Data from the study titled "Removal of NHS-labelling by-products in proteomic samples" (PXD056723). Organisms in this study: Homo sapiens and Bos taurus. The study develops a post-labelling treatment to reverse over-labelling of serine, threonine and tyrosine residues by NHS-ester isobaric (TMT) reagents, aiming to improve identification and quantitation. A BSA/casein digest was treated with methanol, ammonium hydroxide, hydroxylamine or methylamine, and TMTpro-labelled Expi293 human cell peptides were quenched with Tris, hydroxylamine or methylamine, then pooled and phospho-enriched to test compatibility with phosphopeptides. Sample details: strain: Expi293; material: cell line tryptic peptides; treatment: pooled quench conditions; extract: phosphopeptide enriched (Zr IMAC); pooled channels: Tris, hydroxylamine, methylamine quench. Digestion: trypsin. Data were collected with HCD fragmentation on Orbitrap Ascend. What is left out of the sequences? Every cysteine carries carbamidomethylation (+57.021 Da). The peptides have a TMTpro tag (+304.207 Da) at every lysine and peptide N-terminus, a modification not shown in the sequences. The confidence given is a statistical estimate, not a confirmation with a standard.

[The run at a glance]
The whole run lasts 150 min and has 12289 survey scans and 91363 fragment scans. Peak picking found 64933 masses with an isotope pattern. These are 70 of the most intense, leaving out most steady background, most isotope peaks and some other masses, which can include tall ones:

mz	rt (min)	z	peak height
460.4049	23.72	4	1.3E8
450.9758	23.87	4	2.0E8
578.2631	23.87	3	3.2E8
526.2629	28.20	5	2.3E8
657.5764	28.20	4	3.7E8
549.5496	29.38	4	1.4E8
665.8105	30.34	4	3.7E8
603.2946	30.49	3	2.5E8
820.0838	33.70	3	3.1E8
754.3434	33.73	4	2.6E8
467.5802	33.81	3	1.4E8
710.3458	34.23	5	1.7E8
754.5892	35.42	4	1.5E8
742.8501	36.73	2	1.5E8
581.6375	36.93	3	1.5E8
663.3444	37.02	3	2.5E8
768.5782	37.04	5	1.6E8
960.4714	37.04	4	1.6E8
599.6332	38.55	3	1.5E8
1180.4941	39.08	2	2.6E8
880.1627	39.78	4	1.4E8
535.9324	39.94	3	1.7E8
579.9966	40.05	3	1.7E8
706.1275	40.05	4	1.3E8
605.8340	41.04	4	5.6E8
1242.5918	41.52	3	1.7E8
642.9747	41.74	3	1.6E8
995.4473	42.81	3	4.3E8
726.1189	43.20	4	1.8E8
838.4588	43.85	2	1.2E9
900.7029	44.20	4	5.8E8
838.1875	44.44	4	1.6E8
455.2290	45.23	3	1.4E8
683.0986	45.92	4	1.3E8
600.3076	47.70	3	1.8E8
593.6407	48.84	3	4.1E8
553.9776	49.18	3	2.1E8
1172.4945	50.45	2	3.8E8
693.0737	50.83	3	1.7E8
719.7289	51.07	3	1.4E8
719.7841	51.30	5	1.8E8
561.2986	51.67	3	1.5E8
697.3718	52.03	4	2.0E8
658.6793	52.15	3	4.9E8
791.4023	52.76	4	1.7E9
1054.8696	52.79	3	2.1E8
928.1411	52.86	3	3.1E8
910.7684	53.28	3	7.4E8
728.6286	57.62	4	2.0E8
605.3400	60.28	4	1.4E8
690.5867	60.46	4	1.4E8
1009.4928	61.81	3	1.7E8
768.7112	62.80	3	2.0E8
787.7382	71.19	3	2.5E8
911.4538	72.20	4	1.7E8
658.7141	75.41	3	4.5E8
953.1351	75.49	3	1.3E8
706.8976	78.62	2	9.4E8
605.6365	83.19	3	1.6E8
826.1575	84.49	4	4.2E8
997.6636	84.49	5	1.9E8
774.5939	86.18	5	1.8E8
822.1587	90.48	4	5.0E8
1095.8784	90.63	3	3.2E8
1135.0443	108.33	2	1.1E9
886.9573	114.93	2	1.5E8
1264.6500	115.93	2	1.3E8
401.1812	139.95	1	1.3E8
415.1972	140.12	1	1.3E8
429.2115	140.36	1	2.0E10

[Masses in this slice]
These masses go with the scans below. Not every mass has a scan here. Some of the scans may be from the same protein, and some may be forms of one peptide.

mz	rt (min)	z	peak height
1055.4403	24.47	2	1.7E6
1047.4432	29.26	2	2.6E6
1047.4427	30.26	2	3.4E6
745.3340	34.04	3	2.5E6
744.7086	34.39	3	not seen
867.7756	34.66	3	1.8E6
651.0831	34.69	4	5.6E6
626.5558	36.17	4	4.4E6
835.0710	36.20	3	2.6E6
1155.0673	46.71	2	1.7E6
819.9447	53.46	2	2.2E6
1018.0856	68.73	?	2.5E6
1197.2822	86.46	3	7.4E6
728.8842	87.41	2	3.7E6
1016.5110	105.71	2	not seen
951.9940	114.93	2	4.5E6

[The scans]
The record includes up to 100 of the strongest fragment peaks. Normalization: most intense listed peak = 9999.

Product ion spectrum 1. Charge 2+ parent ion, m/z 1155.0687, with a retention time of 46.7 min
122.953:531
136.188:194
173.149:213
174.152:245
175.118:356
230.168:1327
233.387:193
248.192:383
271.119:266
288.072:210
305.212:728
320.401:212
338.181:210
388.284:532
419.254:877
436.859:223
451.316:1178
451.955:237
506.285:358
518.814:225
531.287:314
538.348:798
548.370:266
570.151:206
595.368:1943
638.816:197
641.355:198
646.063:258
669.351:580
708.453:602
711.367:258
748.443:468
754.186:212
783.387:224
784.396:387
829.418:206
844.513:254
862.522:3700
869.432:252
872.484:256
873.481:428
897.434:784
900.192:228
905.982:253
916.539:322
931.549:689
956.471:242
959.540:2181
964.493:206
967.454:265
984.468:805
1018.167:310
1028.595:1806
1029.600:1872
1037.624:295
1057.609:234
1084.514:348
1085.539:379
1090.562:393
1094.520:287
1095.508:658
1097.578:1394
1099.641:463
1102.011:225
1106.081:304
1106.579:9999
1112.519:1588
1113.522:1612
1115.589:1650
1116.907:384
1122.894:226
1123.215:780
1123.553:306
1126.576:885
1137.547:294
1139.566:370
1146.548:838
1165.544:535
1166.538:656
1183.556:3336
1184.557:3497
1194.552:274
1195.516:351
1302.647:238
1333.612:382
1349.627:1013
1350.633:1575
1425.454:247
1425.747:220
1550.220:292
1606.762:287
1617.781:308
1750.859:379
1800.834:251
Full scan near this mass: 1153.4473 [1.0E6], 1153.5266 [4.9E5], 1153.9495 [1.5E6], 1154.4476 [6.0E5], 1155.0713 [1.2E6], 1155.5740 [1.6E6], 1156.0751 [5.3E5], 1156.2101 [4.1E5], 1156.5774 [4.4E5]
Suggested sequence: NSYNNSQAPS(ph)PGLGSK (99%)
Protein: AF4/FMR2 family member 4 (AFF4, Q9UHB7)
Fragment matches: cleaved tag at 305.212 | b1 at 419.254 | y1 at 451.316 | b2 at 506.285 | y2 at 538.348 | y3 at 595.368 | a3 at 641.355 | b3 at 669.351 | y4 at 708.453 | y5-NH3 at 748.443 | b4 at 783.387 | y6-H2O at 844.513 | y6 at 862.522 | a5 at 869.432 | b5 at 897.434 | y7-H3PO4 at 931.549 | a6 at 956.471 | b6 at 984.468 | y8-H3PO4 at 1028.595 | y8-H3PO4 M+1 at 1029.600 | b7-H2O at 1094.520 | y9-H3PO4 at 1099.641 | parent-H3PO4++ at 1106.081 | b7 at 1112.519 | b7 M+1 at 1113.522 | y8 at 1126.576 | parent-NH3++ at 1146.548 | b8-H2O at 1165.544 | b8-NH3 at 1166.538 | b8 at 1183.556 | b8 M+1 at 1184.557 | b10-H3PO4 at 1349.627 | b10-H3PO4 M+1 at 1350.633

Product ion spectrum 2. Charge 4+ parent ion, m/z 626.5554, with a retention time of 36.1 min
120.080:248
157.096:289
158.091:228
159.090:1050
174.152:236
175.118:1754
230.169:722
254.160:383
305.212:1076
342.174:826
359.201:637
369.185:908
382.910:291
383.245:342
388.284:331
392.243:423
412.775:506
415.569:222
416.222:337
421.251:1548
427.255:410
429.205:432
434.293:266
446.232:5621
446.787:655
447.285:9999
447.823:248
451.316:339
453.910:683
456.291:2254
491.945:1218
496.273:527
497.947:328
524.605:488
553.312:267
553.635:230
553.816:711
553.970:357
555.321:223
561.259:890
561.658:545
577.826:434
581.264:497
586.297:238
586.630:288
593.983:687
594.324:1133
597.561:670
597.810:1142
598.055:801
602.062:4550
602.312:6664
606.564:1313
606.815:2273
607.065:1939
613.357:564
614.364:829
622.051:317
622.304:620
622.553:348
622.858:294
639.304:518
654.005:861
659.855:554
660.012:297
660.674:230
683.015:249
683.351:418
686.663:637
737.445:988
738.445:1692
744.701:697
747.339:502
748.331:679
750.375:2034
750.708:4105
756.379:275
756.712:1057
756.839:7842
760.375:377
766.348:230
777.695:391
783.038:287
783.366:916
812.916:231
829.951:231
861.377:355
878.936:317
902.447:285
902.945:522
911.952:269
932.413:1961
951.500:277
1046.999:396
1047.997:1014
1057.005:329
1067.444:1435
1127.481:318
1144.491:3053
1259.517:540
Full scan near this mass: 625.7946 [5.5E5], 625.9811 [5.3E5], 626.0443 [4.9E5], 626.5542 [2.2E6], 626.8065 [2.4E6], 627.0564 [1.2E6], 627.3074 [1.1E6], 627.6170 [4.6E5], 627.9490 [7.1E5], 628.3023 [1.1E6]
Suggested sequence: SKS(ph)PRDPDANWDSPSR (99%)
Protein: AF4/FMR2 family member 4 (AFF4, Q9UHB7)
Fragment matches: y1-NH3 at 158.091 | imm W at 159.090 | y1 at 175.118 | int PR at 254.160 | cleaved tag at 305.212 | y3-NH3 at 342.174 | y3 at 359.201 | int PRD at 369.185 | b1 at 392.243 | b2++ at 412.775 | b5+++ at 415.569 | y4-NH3 at 429.205 | y4 at 446.232 | b3-H3PO4++ at 447.285 | b6+++ at 453.910 | b3++ at 496.273 | b8+++ at 524.605 | y5 at 561.259 | int PRDPD at 581.264 | b10+++ at 586.297 | b10+++ M+1 at 586.630 | parent-H3PO4++++ at 602.062 | parent-H3PO4++++ M+1 at 602.312 | parent-H2O++++ at 622.051 | parent-NH3++++ at 622.304 | parent-NH3++++ M+1 at 622.553 | b12+++ at 686.663 | y6 at 747.339 | y13-NH3++ at 748.331 | y13++ at 756.839 | b9-H2O++ at 812.916 | b10-H3PO4++ at 829.951 | y7 at 861.377 | b10++ at 878.936 | y8 at 932.413 | y10 at 1144.491 | y11 at 1259.517

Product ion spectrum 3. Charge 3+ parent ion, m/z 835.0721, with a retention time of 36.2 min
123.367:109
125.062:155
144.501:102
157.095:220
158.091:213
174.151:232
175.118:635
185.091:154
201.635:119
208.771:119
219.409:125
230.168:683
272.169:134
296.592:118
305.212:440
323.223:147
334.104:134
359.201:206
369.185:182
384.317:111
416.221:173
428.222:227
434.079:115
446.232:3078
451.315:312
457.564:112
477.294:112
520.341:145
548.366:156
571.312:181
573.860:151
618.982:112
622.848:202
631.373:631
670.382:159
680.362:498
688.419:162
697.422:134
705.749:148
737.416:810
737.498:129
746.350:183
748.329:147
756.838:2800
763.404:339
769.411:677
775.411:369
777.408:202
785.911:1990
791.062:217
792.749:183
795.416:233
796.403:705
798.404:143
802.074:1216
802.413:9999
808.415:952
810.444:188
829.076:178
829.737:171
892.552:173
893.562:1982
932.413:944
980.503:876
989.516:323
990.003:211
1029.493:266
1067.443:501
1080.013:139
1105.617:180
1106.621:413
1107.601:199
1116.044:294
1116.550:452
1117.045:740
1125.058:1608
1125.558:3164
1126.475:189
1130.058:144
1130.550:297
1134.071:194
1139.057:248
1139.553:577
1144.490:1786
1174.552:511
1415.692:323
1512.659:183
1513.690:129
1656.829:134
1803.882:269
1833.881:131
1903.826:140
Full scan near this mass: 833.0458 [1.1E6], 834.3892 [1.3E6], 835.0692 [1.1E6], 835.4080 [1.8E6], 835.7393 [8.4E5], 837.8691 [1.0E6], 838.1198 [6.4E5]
The same neutral mass as scan 2, at another charge and at about the same time. Shared peaks include scan 2's y1, y3, y4, y8, y10 and y13++.
Suggested sequence: SKS(ph)PRDPDANWDSPSR (85%)
Protein: AF4/FMR2 family member 4 (AFF4, Q9UHB7)
Fragment matches: int SP-CO at 157.095 | y1-NH3 at 158.091 | y1 at 175.118 | int SP at 185.091 | cleaved tag at 305.212 | y3 at 359.201 | int PRD at 369.185 | y4-H2O at 428.222 | y4 at 446.232 | b5-H3PO4++ at 573.860 | b5++ at 622.848 | b6-H3PO4++ at 631.373 | b6++ at 680.362 | b8-H3PO4++ at 737.416 | y13-NH3++ at 748.329 | y13++ at 756.838 | parent-H3PO4+++ at 802.413 | parent-H2O+++ at 829.076 | b3-H3PO4 at 893.562 | y8 at 932.413 | b12-H3PO4++ at 980.503 | b12++ at 1029.493 | y10-H2O at 1126.475 | y10 at 1144.490 | y13 at 1512.659

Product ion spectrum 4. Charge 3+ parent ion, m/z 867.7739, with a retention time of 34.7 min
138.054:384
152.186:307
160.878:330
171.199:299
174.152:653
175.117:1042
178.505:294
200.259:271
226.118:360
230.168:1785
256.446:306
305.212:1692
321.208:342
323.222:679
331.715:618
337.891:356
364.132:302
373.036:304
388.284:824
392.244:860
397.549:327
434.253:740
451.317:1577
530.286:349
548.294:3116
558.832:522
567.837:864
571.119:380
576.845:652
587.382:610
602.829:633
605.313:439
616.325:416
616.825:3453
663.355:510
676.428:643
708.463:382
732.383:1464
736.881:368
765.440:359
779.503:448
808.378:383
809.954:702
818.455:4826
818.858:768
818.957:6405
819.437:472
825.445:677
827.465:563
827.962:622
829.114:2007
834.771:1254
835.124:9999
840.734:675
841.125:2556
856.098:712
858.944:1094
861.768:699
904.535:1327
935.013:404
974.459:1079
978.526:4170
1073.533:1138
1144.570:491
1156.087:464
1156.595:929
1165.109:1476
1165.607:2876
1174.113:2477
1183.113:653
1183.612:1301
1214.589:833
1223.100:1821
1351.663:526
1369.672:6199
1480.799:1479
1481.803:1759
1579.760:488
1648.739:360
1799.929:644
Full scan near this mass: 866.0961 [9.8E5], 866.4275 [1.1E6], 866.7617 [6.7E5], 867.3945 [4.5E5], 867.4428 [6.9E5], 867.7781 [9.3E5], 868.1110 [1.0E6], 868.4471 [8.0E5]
Suggested sequence: SSS(ph)PGKPQAVSSLNSSHSR (85%); SS(ph)SPGKPQAVSSLNSSHSR (5%)
These differ only in where the modification sits.
Protein: AF4/FMR2 family member 4 (AFF4, Q9UHB7)
Fragment matches, assuming the first: y1 at 175.117 | cleaved tag at 305.212 | b1 at 392.244 | b3-H3PO4 at 548.294 | b6-H3PO4++ at 567.837 | int PGK at 587.382 | b6++ at 616.825 | b10-H3PO4++ at 765.440 | parent-H3PO4+++ at 835.124 | parent-H2O+++ at 861.768 | y9 at 974.459 | y16++ at 978.526 | y10 at 1073.533 | y11 at 1144.570 | b18-H3PO4++ at 1165.109 | b18-H3PO4++ M+1 at 1165.607 | y13-H2O at 1351.663 | y13 at 1369.672

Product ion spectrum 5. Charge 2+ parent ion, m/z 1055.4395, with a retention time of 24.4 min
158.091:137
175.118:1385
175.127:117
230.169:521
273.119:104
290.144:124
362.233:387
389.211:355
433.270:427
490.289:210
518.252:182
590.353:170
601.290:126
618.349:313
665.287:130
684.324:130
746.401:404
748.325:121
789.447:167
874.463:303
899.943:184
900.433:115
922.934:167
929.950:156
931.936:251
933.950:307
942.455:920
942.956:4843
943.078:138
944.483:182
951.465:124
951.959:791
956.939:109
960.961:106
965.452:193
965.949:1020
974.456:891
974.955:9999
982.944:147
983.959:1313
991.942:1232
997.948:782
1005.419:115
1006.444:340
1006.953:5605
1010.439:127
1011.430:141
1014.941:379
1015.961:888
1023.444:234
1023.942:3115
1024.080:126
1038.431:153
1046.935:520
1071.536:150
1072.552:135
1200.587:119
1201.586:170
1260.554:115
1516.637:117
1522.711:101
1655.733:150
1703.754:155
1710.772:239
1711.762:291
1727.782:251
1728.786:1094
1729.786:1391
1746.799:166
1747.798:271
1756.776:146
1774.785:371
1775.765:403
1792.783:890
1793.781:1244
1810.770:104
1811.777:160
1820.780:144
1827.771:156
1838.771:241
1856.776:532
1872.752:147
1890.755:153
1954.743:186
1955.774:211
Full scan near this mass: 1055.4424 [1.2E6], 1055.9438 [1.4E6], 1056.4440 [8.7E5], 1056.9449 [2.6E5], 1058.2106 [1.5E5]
Suggested sequence: GAGQQQS(ph)QEM(ox)M(ox)EVDR (90%)
Protein: Protein phosphatase 1 regulatory subunit 7 (PPP1R7, Q15435)
Fragment matches: y1-NH3 at 158.091 | y1 at 175.118 | y2-NH3 at 273.119 | y2 at 290.144 | b1 at 362.233 | y3 at 389.211 | b2 at 433.270 | b3 at 490.289 | y4 at 518.252 | a4 at 590.353 | y5-CH4SO at 601.290 | b4 at 618.349 | y5 at 665.287 | b5 at 746.401 | y6-CH4SO at 748.325 | b6 at 874.463 | y8-CH4SO at 1005.419 | parent-H3PO4++ at 1006.444 | b7-H2O at 1023.444 | parent-NH3++ at 1046.935 | b8-H3PO4 at 1071.536 | b9-H3PO4 at 1200.587 | b9-H3PO4 M+1 at 1201.586

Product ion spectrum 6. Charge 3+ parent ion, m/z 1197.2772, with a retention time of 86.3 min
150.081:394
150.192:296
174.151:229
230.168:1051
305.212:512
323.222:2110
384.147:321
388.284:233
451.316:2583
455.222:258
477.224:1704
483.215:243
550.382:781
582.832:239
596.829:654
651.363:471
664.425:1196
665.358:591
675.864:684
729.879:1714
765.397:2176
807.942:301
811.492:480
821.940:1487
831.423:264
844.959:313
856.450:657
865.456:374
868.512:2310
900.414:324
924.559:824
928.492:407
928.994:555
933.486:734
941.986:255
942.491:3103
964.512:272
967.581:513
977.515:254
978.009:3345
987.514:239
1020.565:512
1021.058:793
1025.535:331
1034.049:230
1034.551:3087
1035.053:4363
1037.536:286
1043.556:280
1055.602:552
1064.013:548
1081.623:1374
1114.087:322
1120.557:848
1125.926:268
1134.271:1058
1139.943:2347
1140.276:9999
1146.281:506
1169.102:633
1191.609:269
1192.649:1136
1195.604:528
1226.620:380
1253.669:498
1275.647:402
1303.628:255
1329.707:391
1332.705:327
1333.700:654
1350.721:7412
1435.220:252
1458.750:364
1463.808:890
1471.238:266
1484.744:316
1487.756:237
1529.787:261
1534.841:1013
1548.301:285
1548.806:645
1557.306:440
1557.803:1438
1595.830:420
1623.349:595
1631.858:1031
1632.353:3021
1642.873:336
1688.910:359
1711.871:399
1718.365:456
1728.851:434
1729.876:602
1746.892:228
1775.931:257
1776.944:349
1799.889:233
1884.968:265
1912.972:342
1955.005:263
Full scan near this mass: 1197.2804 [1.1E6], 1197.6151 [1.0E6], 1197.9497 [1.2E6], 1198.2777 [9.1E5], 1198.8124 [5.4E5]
Suggested sequence: VM(ox)GPLIFNASIMT(ph)DLVRYTRQGLHWLR at M+2 (50%)
Protein: AF4/FMR2 family member 4 (AFF4, Q9UHB7), if the peptide is right
Fragment matches: cleaved tag at 305.212 | y10++ at 665.358 | y18-H3PO4++ at 1114.087 | b8 at 1192.649 | y10 at 1329.707 | b10-H2O at 1332.705 | b10-NH3 at 1333.700 | b10 at 1350.721 | b11 at 1463.808 | b24-H2O++ at 1548.806 | b24++ at 1557.803 | b13-CH4SO at 1711.871

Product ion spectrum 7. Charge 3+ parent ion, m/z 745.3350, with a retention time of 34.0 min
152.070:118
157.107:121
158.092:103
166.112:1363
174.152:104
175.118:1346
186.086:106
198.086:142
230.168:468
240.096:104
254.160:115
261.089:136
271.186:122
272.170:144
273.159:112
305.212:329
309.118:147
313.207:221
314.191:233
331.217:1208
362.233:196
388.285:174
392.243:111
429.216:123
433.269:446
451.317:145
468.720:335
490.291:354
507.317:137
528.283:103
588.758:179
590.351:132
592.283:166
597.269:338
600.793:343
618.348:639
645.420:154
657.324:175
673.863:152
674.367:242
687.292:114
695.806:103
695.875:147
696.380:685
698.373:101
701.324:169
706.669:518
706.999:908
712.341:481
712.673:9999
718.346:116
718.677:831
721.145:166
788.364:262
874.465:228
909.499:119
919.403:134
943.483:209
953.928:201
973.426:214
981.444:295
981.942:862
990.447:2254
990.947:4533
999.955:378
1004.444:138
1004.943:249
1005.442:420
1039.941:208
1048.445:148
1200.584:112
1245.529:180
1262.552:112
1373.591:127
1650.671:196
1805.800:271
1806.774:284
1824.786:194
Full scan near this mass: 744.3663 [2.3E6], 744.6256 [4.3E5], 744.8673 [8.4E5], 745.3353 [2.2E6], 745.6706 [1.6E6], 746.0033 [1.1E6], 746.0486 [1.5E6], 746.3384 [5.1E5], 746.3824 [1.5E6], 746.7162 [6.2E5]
Against scan 5, this peptide measures about 124.12 Da heavier. Shared peaks include scan 5's b1, b2, b3, b4, b6 and y1.
Suggested sequence: GAGQQQS(ph)QEMMEVDRR (99%)
Protein: Protein phosphatase 1 regulatory subunit 7 (PPP1R7, Q15435)
Fragment matches: y1-H2O at 157.107 | y1-NH3 at 158.092 | y2++ at 166.112 | y1 at 175.118 | int GQ at 186.086 | int EM at 261.089 | y4++ at 273.159 | cleaved tag at 305.212 | y2-H2O at 313.207 | y2-NH3 at 314.191 | y2 at 331.217 | b1 at 362.233 | y3-NH3 at 429.216 | b2 at 433.269 | y7++ at 468.720 | b3 at 490.291 | y4-NH3 at 528.283 | y9-NH3++ at 588.758 | a4 at 590.351 | y9++ at 597.269 | b4 at 618.348 | y5-NH3 at 657.324 | y11-H3PO4++ at 695.806 | parent-H3PO4+++ at 712.673 | y6-NH3 at 788.364 | b6 at 874.465 | y7-NH3 at 919.403 | b7-H3PO4 at 943.483 | b15-H3PO4++ at 981.444 | y8-NH3 at 1048.445 | b9-H3PO4 at 1200.584 | y10-H3PO4 at 1262.552 | b14-H3PO4 at 1805.800

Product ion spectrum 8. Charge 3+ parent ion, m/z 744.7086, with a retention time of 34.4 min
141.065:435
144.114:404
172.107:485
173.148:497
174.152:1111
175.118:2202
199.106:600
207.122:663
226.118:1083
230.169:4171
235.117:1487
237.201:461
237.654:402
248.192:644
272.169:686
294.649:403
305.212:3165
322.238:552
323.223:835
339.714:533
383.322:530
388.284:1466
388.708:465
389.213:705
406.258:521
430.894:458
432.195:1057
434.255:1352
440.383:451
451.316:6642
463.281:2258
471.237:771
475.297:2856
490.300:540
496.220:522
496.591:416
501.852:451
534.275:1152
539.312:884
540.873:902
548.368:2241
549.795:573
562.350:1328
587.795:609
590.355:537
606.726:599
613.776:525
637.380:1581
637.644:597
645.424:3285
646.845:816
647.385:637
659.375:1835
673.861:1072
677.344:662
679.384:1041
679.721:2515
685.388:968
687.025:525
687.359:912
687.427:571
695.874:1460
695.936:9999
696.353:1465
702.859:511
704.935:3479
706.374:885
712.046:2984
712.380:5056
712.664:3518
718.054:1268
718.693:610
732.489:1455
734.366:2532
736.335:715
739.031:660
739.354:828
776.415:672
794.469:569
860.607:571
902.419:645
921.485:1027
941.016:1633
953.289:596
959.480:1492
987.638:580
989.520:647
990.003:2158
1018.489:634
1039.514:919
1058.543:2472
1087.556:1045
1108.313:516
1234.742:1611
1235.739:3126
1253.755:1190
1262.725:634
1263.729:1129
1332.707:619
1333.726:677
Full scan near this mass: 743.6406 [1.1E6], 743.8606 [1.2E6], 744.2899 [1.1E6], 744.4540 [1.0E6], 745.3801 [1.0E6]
Suggested sequence: GSGGGGGPQVPHQS(ph)PPK (99%)
Protein: Protein FAM53C (FAM53C, Q9NYF3)
Fragment matches: cleaved tag at 305.212 | y1 at 451.316 | y2 at 548.368 | y7++ at 587.795 | y3 at 645.424 | b6 at 677.344 | a7 at 706.374 | parent-H3PO4+++ at 712.046 | parent-H3PO4+++ M+1 at 712.380 | b7 at 734.366 | parent-NH3+++ at 739.031 | b9 at 959.480 | b10 at 1058.543

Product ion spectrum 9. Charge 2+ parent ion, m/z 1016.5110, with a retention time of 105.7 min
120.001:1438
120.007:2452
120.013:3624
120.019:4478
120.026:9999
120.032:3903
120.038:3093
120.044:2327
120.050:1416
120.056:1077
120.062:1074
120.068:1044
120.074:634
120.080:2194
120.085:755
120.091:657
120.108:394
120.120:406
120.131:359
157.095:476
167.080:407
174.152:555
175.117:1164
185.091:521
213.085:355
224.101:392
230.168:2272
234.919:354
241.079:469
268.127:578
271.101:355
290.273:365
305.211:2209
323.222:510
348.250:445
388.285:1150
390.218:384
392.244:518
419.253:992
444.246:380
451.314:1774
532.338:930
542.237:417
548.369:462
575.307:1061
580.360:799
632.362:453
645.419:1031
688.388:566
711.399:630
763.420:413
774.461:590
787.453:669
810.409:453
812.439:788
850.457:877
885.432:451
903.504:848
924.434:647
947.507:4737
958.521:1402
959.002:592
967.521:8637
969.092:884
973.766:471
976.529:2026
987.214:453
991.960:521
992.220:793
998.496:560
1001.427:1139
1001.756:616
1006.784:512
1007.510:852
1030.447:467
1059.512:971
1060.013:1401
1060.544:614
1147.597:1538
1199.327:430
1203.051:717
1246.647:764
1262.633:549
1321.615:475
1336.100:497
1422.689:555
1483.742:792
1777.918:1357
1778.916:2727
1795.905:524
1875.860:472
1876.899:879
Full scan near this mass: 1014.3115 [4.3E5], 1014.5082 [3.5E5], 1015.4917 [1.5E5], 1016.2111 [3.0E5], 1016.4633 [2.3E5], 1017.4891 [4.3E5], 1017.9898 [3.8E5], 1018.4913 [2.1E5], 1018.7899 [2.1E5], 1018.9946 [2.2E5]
Suggested sequence: SNS(ph)LVSTFTMEK (95%)
Protein: Pleckstrin homology domain-containing family A member 1 (PLEKHA1, Q9HB21)
Fragment matches: imm F at 120.080 | cleaved tag at 305.211 | b1 at 392.244 | y1 at 451.314 | b3-H3PO4 at 575.307 | y2 at 580.360 | b4-H3PO4 at 688.388 | y3 at 711.399 | b5-H3PO4 at 787.453 | y4 at 812.439 | b5 at 885.432 | parent-H3PO4++ at 967.521 | parent-H2O++ at 1007.510 | y6 at 1060.544 | y7 at 1147.597 | y8 at 1246.647 | b9 at 1321.615 | b11-H3PO4 at 1483.742

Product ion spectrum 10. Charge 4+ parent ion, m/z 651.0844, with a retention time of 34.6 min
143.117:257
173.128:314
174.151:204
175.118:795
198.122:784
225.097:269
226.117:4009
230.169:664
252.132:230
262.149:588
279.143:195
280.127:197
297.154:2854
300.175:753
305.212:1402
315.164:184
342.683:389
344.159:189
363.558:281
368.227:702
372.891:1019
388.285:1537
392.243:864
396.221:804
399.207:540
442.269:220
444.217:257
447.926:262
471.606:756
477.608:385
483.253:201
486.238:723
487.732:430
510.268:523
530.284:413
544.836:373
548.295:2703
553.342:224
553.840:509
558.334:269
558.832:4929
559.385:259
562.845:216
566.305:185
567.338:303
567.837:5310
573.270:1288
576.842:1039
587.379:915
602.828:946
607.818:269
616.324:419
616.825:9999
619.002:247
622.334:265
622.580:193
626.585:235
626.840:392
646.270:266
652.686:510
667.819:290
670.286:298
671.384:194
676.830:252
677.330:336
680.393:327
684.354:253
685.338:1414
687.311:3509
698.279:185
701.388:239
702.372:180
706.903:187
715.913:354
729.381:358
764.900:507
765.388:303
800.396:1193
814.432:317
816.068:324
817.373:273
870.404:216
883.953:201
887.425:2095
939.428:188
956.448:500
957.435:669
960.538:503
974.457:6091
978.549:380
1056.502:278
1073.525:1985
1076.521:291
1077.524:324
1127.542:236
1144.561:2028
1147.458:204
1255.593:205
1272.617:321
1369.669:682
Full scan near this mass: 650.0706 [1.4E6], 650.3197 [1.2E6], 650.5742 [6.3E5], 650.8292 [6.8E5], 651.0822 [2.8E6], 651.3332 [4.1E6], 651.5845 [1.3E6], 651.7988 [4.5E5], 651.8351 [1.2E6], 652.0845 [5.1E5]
Same neutral mass as scan 4, at another charge and at about the same time. Recurring here: that scan's b1, b6++, y1, y9, y10, y11 and y13.
Suggested sequence: SSS(ph)PGKPQAVSSLNSSHSR (65%); SS(ph)SPGKPQAVSSLNSSHSR (30%)
These differ only in where the modification sits.
Protein: AF4/FMR2 family member 4 (AFF4, Q9UHB7)
Fragment matches, assuming the first: y1 at 175.118 | int PQ-CO at 198.122 | int SH at 225.097 | int PQ at 226.117 | y2 at 262.149 | int PQA at 297.154 | cleaved tag at 305.212 | int SLN at 315.164 | y6++ at 344.159 | b1 at 392.243 | int PQAV at 396.221 | y3 at 399.207 | y8++ at 444.217 | int PQAVS at 483.253 | y4 at 486.238 | y9++ at 487.732 | b3-H3PO4 at 548.295 | b6-H3PO4++ at 567.837 | y5 at 573.270 | int PGK at 587.379 | b6-H2O++ at 607.818 | b6++ at 616.825 | parent-H3PO4++++ at 626.585 | parent-H3PO4++++ M+1 at 626.840 | b3 at 646.270 | y16+++ at 652.686 | y6-NH3 at 670.286 | y13-NH3++ at 676.830 | y13-NH3++ M+1 at 677.330 | b8-H3PO4++ at 680.393 | y13++ at 685.338 | y6 at 687.311 | b5-H3PO4 at 702.372 | b9-H3PO4++ at 715.913 | b8++ at 729.381 | b9++ at 764.900 | y7 at 800.396 | b10++ at 814.432 | y8-NH3 at 870.404 | y8 at 887.425 | y9-H2O at 956.448 | y9-NH3 at 957.435 | y9 at 974.457 | y10-NH3 at 1056.502 | y10 at 1073.525 | y11-NH3 at 1127.542 | y11 at 1144.561 | y12-NH3 at 1255.593 | y12 at 1272.617 | y13 at 1369.669

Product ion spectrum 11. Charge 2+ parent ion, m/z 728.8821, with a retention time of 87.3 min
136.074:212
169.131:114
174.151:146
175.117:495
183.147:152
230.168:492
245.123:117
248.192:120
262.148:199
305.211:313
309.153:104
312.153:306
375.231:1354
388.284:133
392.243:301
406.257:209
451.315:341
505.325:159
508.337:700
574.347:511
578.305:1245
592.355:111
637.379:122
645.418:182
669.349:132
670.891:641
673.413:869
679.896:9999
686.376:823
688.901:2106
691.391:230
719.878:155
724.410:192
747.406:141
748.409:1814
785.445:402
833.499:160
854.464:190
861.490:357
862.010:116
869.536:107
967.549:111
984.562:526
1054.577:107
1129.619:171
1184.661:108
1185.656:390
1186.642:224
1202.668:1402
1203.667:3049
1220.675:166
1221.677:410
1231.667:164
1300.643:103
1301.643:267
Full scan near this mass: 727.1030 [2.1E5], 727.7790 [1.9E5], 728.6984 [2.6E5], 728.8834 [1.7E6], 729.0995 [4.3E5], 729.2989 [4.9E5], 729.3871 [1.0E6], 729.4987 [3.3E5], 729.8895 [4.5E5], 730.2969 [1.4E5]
Suggested sequence: SLS(ph)VPVDLSR (99%)
Protein: Protein FAM53C (FAM53C, Q9NYF3)
Fragment matches: y1 at 175.117 | y2-NH3 at 245.123 | y2 at 262.148 | cleaved tag at 305.211 | int PVD at 312.153 | y3 at 375.231 | b1 at 392.243 | b2 at 505.325 | b3-H3PO4 at 574.347 | y6-NH3 at 669.349 | b4-H3PO4 at 673.413 | parent-H3PO4++ at 679.896 | y6 at 686.376 | parent-H2O++ at 719.878 | y7 at 785.445 | y8-H3PO4 at 854.464 | b6-H3PO4 at 869.536 | y9-H3PO4 at 967.549 | b7-H3PO4 at 984.562

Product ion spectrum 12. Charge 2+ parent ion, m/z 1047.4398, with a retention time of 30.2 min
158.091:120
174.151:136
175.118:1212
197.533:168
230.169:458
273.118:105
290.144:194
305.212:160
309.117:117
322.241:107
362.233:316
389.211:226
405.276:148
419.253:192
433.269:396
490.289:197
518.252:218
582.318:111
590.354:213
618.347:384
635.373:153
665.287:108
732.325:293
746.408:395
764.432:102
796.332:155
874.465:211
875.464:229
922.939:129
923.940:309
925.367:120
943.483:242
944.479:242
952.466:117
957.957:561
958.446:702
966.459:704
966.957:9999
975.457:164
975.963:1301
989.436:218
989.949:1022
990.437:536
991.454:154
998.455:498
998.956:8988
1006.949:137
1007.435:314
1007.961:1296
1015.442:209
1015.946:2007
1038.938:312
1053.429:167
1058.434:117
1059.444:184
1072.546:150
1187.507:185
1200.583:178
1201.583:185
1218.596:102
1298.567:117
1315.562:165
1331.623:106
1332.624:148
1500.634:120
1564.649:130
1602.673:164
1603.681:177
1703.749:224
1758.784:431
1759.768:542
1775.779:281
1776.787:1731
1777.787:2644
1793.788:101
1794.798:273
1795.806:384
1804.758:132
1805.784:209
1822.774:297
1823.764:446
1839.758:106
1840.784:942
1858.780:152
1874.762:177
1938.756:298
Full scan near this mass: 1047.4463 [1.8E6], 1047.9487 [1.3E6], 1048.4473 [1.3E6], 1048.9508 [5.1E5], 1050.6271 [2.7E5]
Against scan 5, the neutral mass is about 16.00 Da lighter. Shared peaks include that scan's b4, b5, b6, y1, y2, y3, y4 and y5.
Suggested sequence: GAGQQQS(ph)QEMM(ox)EVDR (90%)
Protein: Protein phosphatase 1 regulatory subunit 7 (PPP1R7, Q15435)
Fragment matches: y1-NH3 at 158.091 | y1 at 175.118 | y2-NH3 at 273.118 | y2 at 290.144 | cleaved tag at 305.212 | b1 at 362.233 | y3 at 389.211 | a2 at 405.276 | b2 at 433.269 | b3 at 490.289 | y4 at 518.252 | a4 at 590.354 | b4 at 618.347 | y5 at 665.287 | y6-CH4SO at 732.325 | b5 at 746.408 | y6 at 796.332 | b6 at 874.465 | b6 M+1 at 875.464 | y7 at 925.367 | b7-H3PO4 at 943.483 | b7-H3PO4 M+1 at 944.479 | parent-H3PO4++ at 998.455 | parent-CH4SO++ at 1015.442 | parent-NH3++ at 1038.938 | y8 at 1053.429 | b9-H3PO4 at 1200.583 | b9-H3PO4 M+1 at 1201.583 | b9 at 1298.567 | b10-H3PO4 at 1331.623 | b10-H3PO4 M+1 at 1332.624 | b13 at 1804.758

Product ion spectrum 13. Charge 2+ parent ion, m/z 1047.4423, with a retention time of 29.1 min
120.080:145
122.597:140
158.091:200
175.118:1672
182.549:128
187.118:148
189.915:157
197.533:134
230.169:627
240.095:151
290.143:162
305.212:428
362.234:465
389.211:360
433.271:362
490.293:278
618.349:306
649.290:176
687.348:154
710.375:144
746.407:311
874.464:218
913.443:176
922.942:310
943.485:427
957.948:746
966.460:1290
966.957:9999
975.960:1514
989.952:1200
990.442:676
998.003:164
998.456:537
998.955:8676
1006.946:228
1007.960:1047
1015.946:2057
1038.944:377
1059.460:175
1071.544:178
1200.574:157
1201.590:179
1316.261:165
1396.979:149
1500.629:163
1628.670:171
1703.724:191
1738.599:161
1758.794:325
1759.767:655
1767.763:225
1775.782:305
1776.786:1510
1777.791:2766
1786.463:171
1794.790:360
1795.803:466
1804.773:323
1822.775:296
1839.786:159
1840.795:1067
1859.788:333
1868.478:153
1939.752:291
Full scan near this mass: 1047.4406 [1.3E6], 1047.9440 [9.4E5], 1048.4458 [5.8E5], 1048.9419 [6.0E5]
The same precursor as scan 12. A modification may sit on another residue here, which would move the fragments between the two sites. Shared peaks include scan 12's b3, b4, b5, b6, b13, y1, y2 and y3.
Suggested sequence: GAGQQQS(ph)QEM(ox)MEVDR (85%); GAGQQQS(ph)QEMM(ox)EVDR (5%)
These differ only in where the modification sits.
Protein: Protein phosphatase 1 regulatory subunit 7 (PPP1R7, Q15435)
Fragment matches, assuming the first: y1-NH3 at 158.091 | y1 at 175.118 | y2 at 290.143 | cleaved tag at 305.212 | b1 at 362.234 | y3 at 389.211 | b2 at 433.271 | b3 at 490.293 | b4 at 618.349 | y5 at 649.290 | b5 at 746.407 | b6 at 874.464 | b7-H3PO4 at 943.485 | parent-H3PO4++ at 998.456 | parent-NH3++ at 1038.944 | b8-H3PO4 at 1071.544 | b9-H3PO4 at 1200.574 | b13 at 1804.773

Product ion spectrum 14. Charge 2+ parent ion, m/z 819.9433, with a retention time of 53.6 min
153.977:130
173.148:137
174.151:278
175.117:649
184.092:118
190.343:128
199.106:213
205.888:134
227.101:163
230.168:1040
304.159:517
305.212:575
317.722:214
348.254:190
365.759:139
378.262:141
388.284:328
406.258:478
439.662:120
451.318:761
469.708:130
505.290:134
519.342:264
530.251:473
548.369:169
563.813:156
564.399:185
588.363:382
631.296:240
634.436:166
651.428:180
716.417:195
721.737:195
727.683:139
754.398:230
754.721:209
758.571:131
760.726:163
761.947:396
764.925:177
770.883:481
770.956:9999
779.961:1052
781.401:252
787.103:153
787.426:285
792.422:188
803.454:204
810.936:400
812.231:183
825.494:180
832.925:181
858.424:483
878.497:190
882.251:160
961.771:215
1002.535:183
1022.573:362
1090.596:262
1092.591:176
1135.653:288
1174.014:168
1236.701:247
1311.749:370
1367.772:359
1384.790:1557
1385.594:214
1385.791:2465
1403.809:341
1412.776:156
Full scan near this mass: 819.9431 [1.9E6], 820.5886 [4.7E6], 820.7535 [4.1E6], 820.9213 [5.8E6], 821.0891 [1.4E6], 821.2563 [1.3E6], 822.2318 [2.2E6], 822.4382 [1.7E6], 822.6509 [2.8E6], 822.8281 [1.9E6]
Suggested sequence: TIS(ph)QSSSLK (95%)
Protein: AF4/FMR2 family member 4 (AFF4, Q9UHB7)
Fragment matches: cleaved tag at 305.212 | a1 at 378.262 | b1 at 406.258 | y1 at 451.318 | b2 at 519.342 | y2 at 564.399 | b3-H3PO4 at 588.363 | y3 at 651.428 | b4-H3PO4 at 716.417 | parent-H3PO4++ at 770.956 | b5-H3PO4 at 803.454 | parent-H2O++ at 810.936 | y5 at 825.494 | y7-H3PO4 at 1022.573 | b8-H3PO4 at 1090.596 | y8-H3PO4 at 1135.653

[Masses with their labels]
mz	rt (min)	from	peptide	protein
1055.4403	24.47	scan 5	GAGQQQS(ph)QEM(ox)M(ox)EVDR	PPP1R7
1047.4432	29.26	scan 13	GAGQQQS(ph)QEM(ox)MEVDR (site uncertain)	PPP1R7
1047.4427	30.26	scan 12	GAGQQQS(ph)QEMM(ox)EVDR	PPP1R7
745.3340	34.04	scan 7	GAGQQQS(ph)QEMMEVDRR	PPP1R7
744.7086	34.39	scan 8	GSGGGGGPQVPHQS(ph)PPK	FAM53C
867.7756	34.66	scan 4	SSS(ph)PGKPQAVSSLNSSHSR (site uncertain)	AFF4
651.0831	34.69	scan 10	SSS(ph)PGKPQAVSSLNSSHSR (site uncertain)	AFF4
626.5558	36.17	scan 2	SKS(ph)PRDPDANWDSPSR	AFF4
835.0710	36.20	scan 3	SKS(ph)PRDPDANWDSPSR	AFF4
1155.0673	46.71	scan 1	NSYNNSQAPS(ph)PGLGSK	AFF4
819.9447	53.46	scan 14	TIS(ph)QSSSLK	AFF4
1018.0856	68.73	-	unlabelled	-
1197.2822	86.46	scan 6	VM(ox)GPLIFNASIMT(ph)DLVRYTRQGLHWLR at M+2 (uncertain)	AFF4, if the peptide is right
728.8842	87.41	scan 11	SLS(ph)VPVDLSR	FAM53C
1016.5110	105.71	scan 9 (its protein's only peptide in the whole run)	SNS(ph)LVSTFTMEK	PLEKHA1 (rests on one peptide)
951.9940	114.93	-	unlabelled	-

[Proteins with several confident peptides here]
- Scans 1, 2, 3, 4, 10 and 14: 4 peptides of AF4/FMR2 family member 4 (AFF4, Q9UHB7). These scans cover residues 178-196, 210-225, 834-842 and 1034-1049 of its 1163 residues. Scan 6 may belong here too.
- Scans 5, 7, 12 and 13: 2 peptides of Protein phosphatase 1 regulatory subunit 7 (PPP1R7, Q15435). These scans cover residues 6-21 of its 360 residues.
- Scans 8 and 11: 2 peptides of Protein FAM53C (FAM53C, Q9NYF3). These scans cover residues 120-129 and 149-165 of its 392 residues.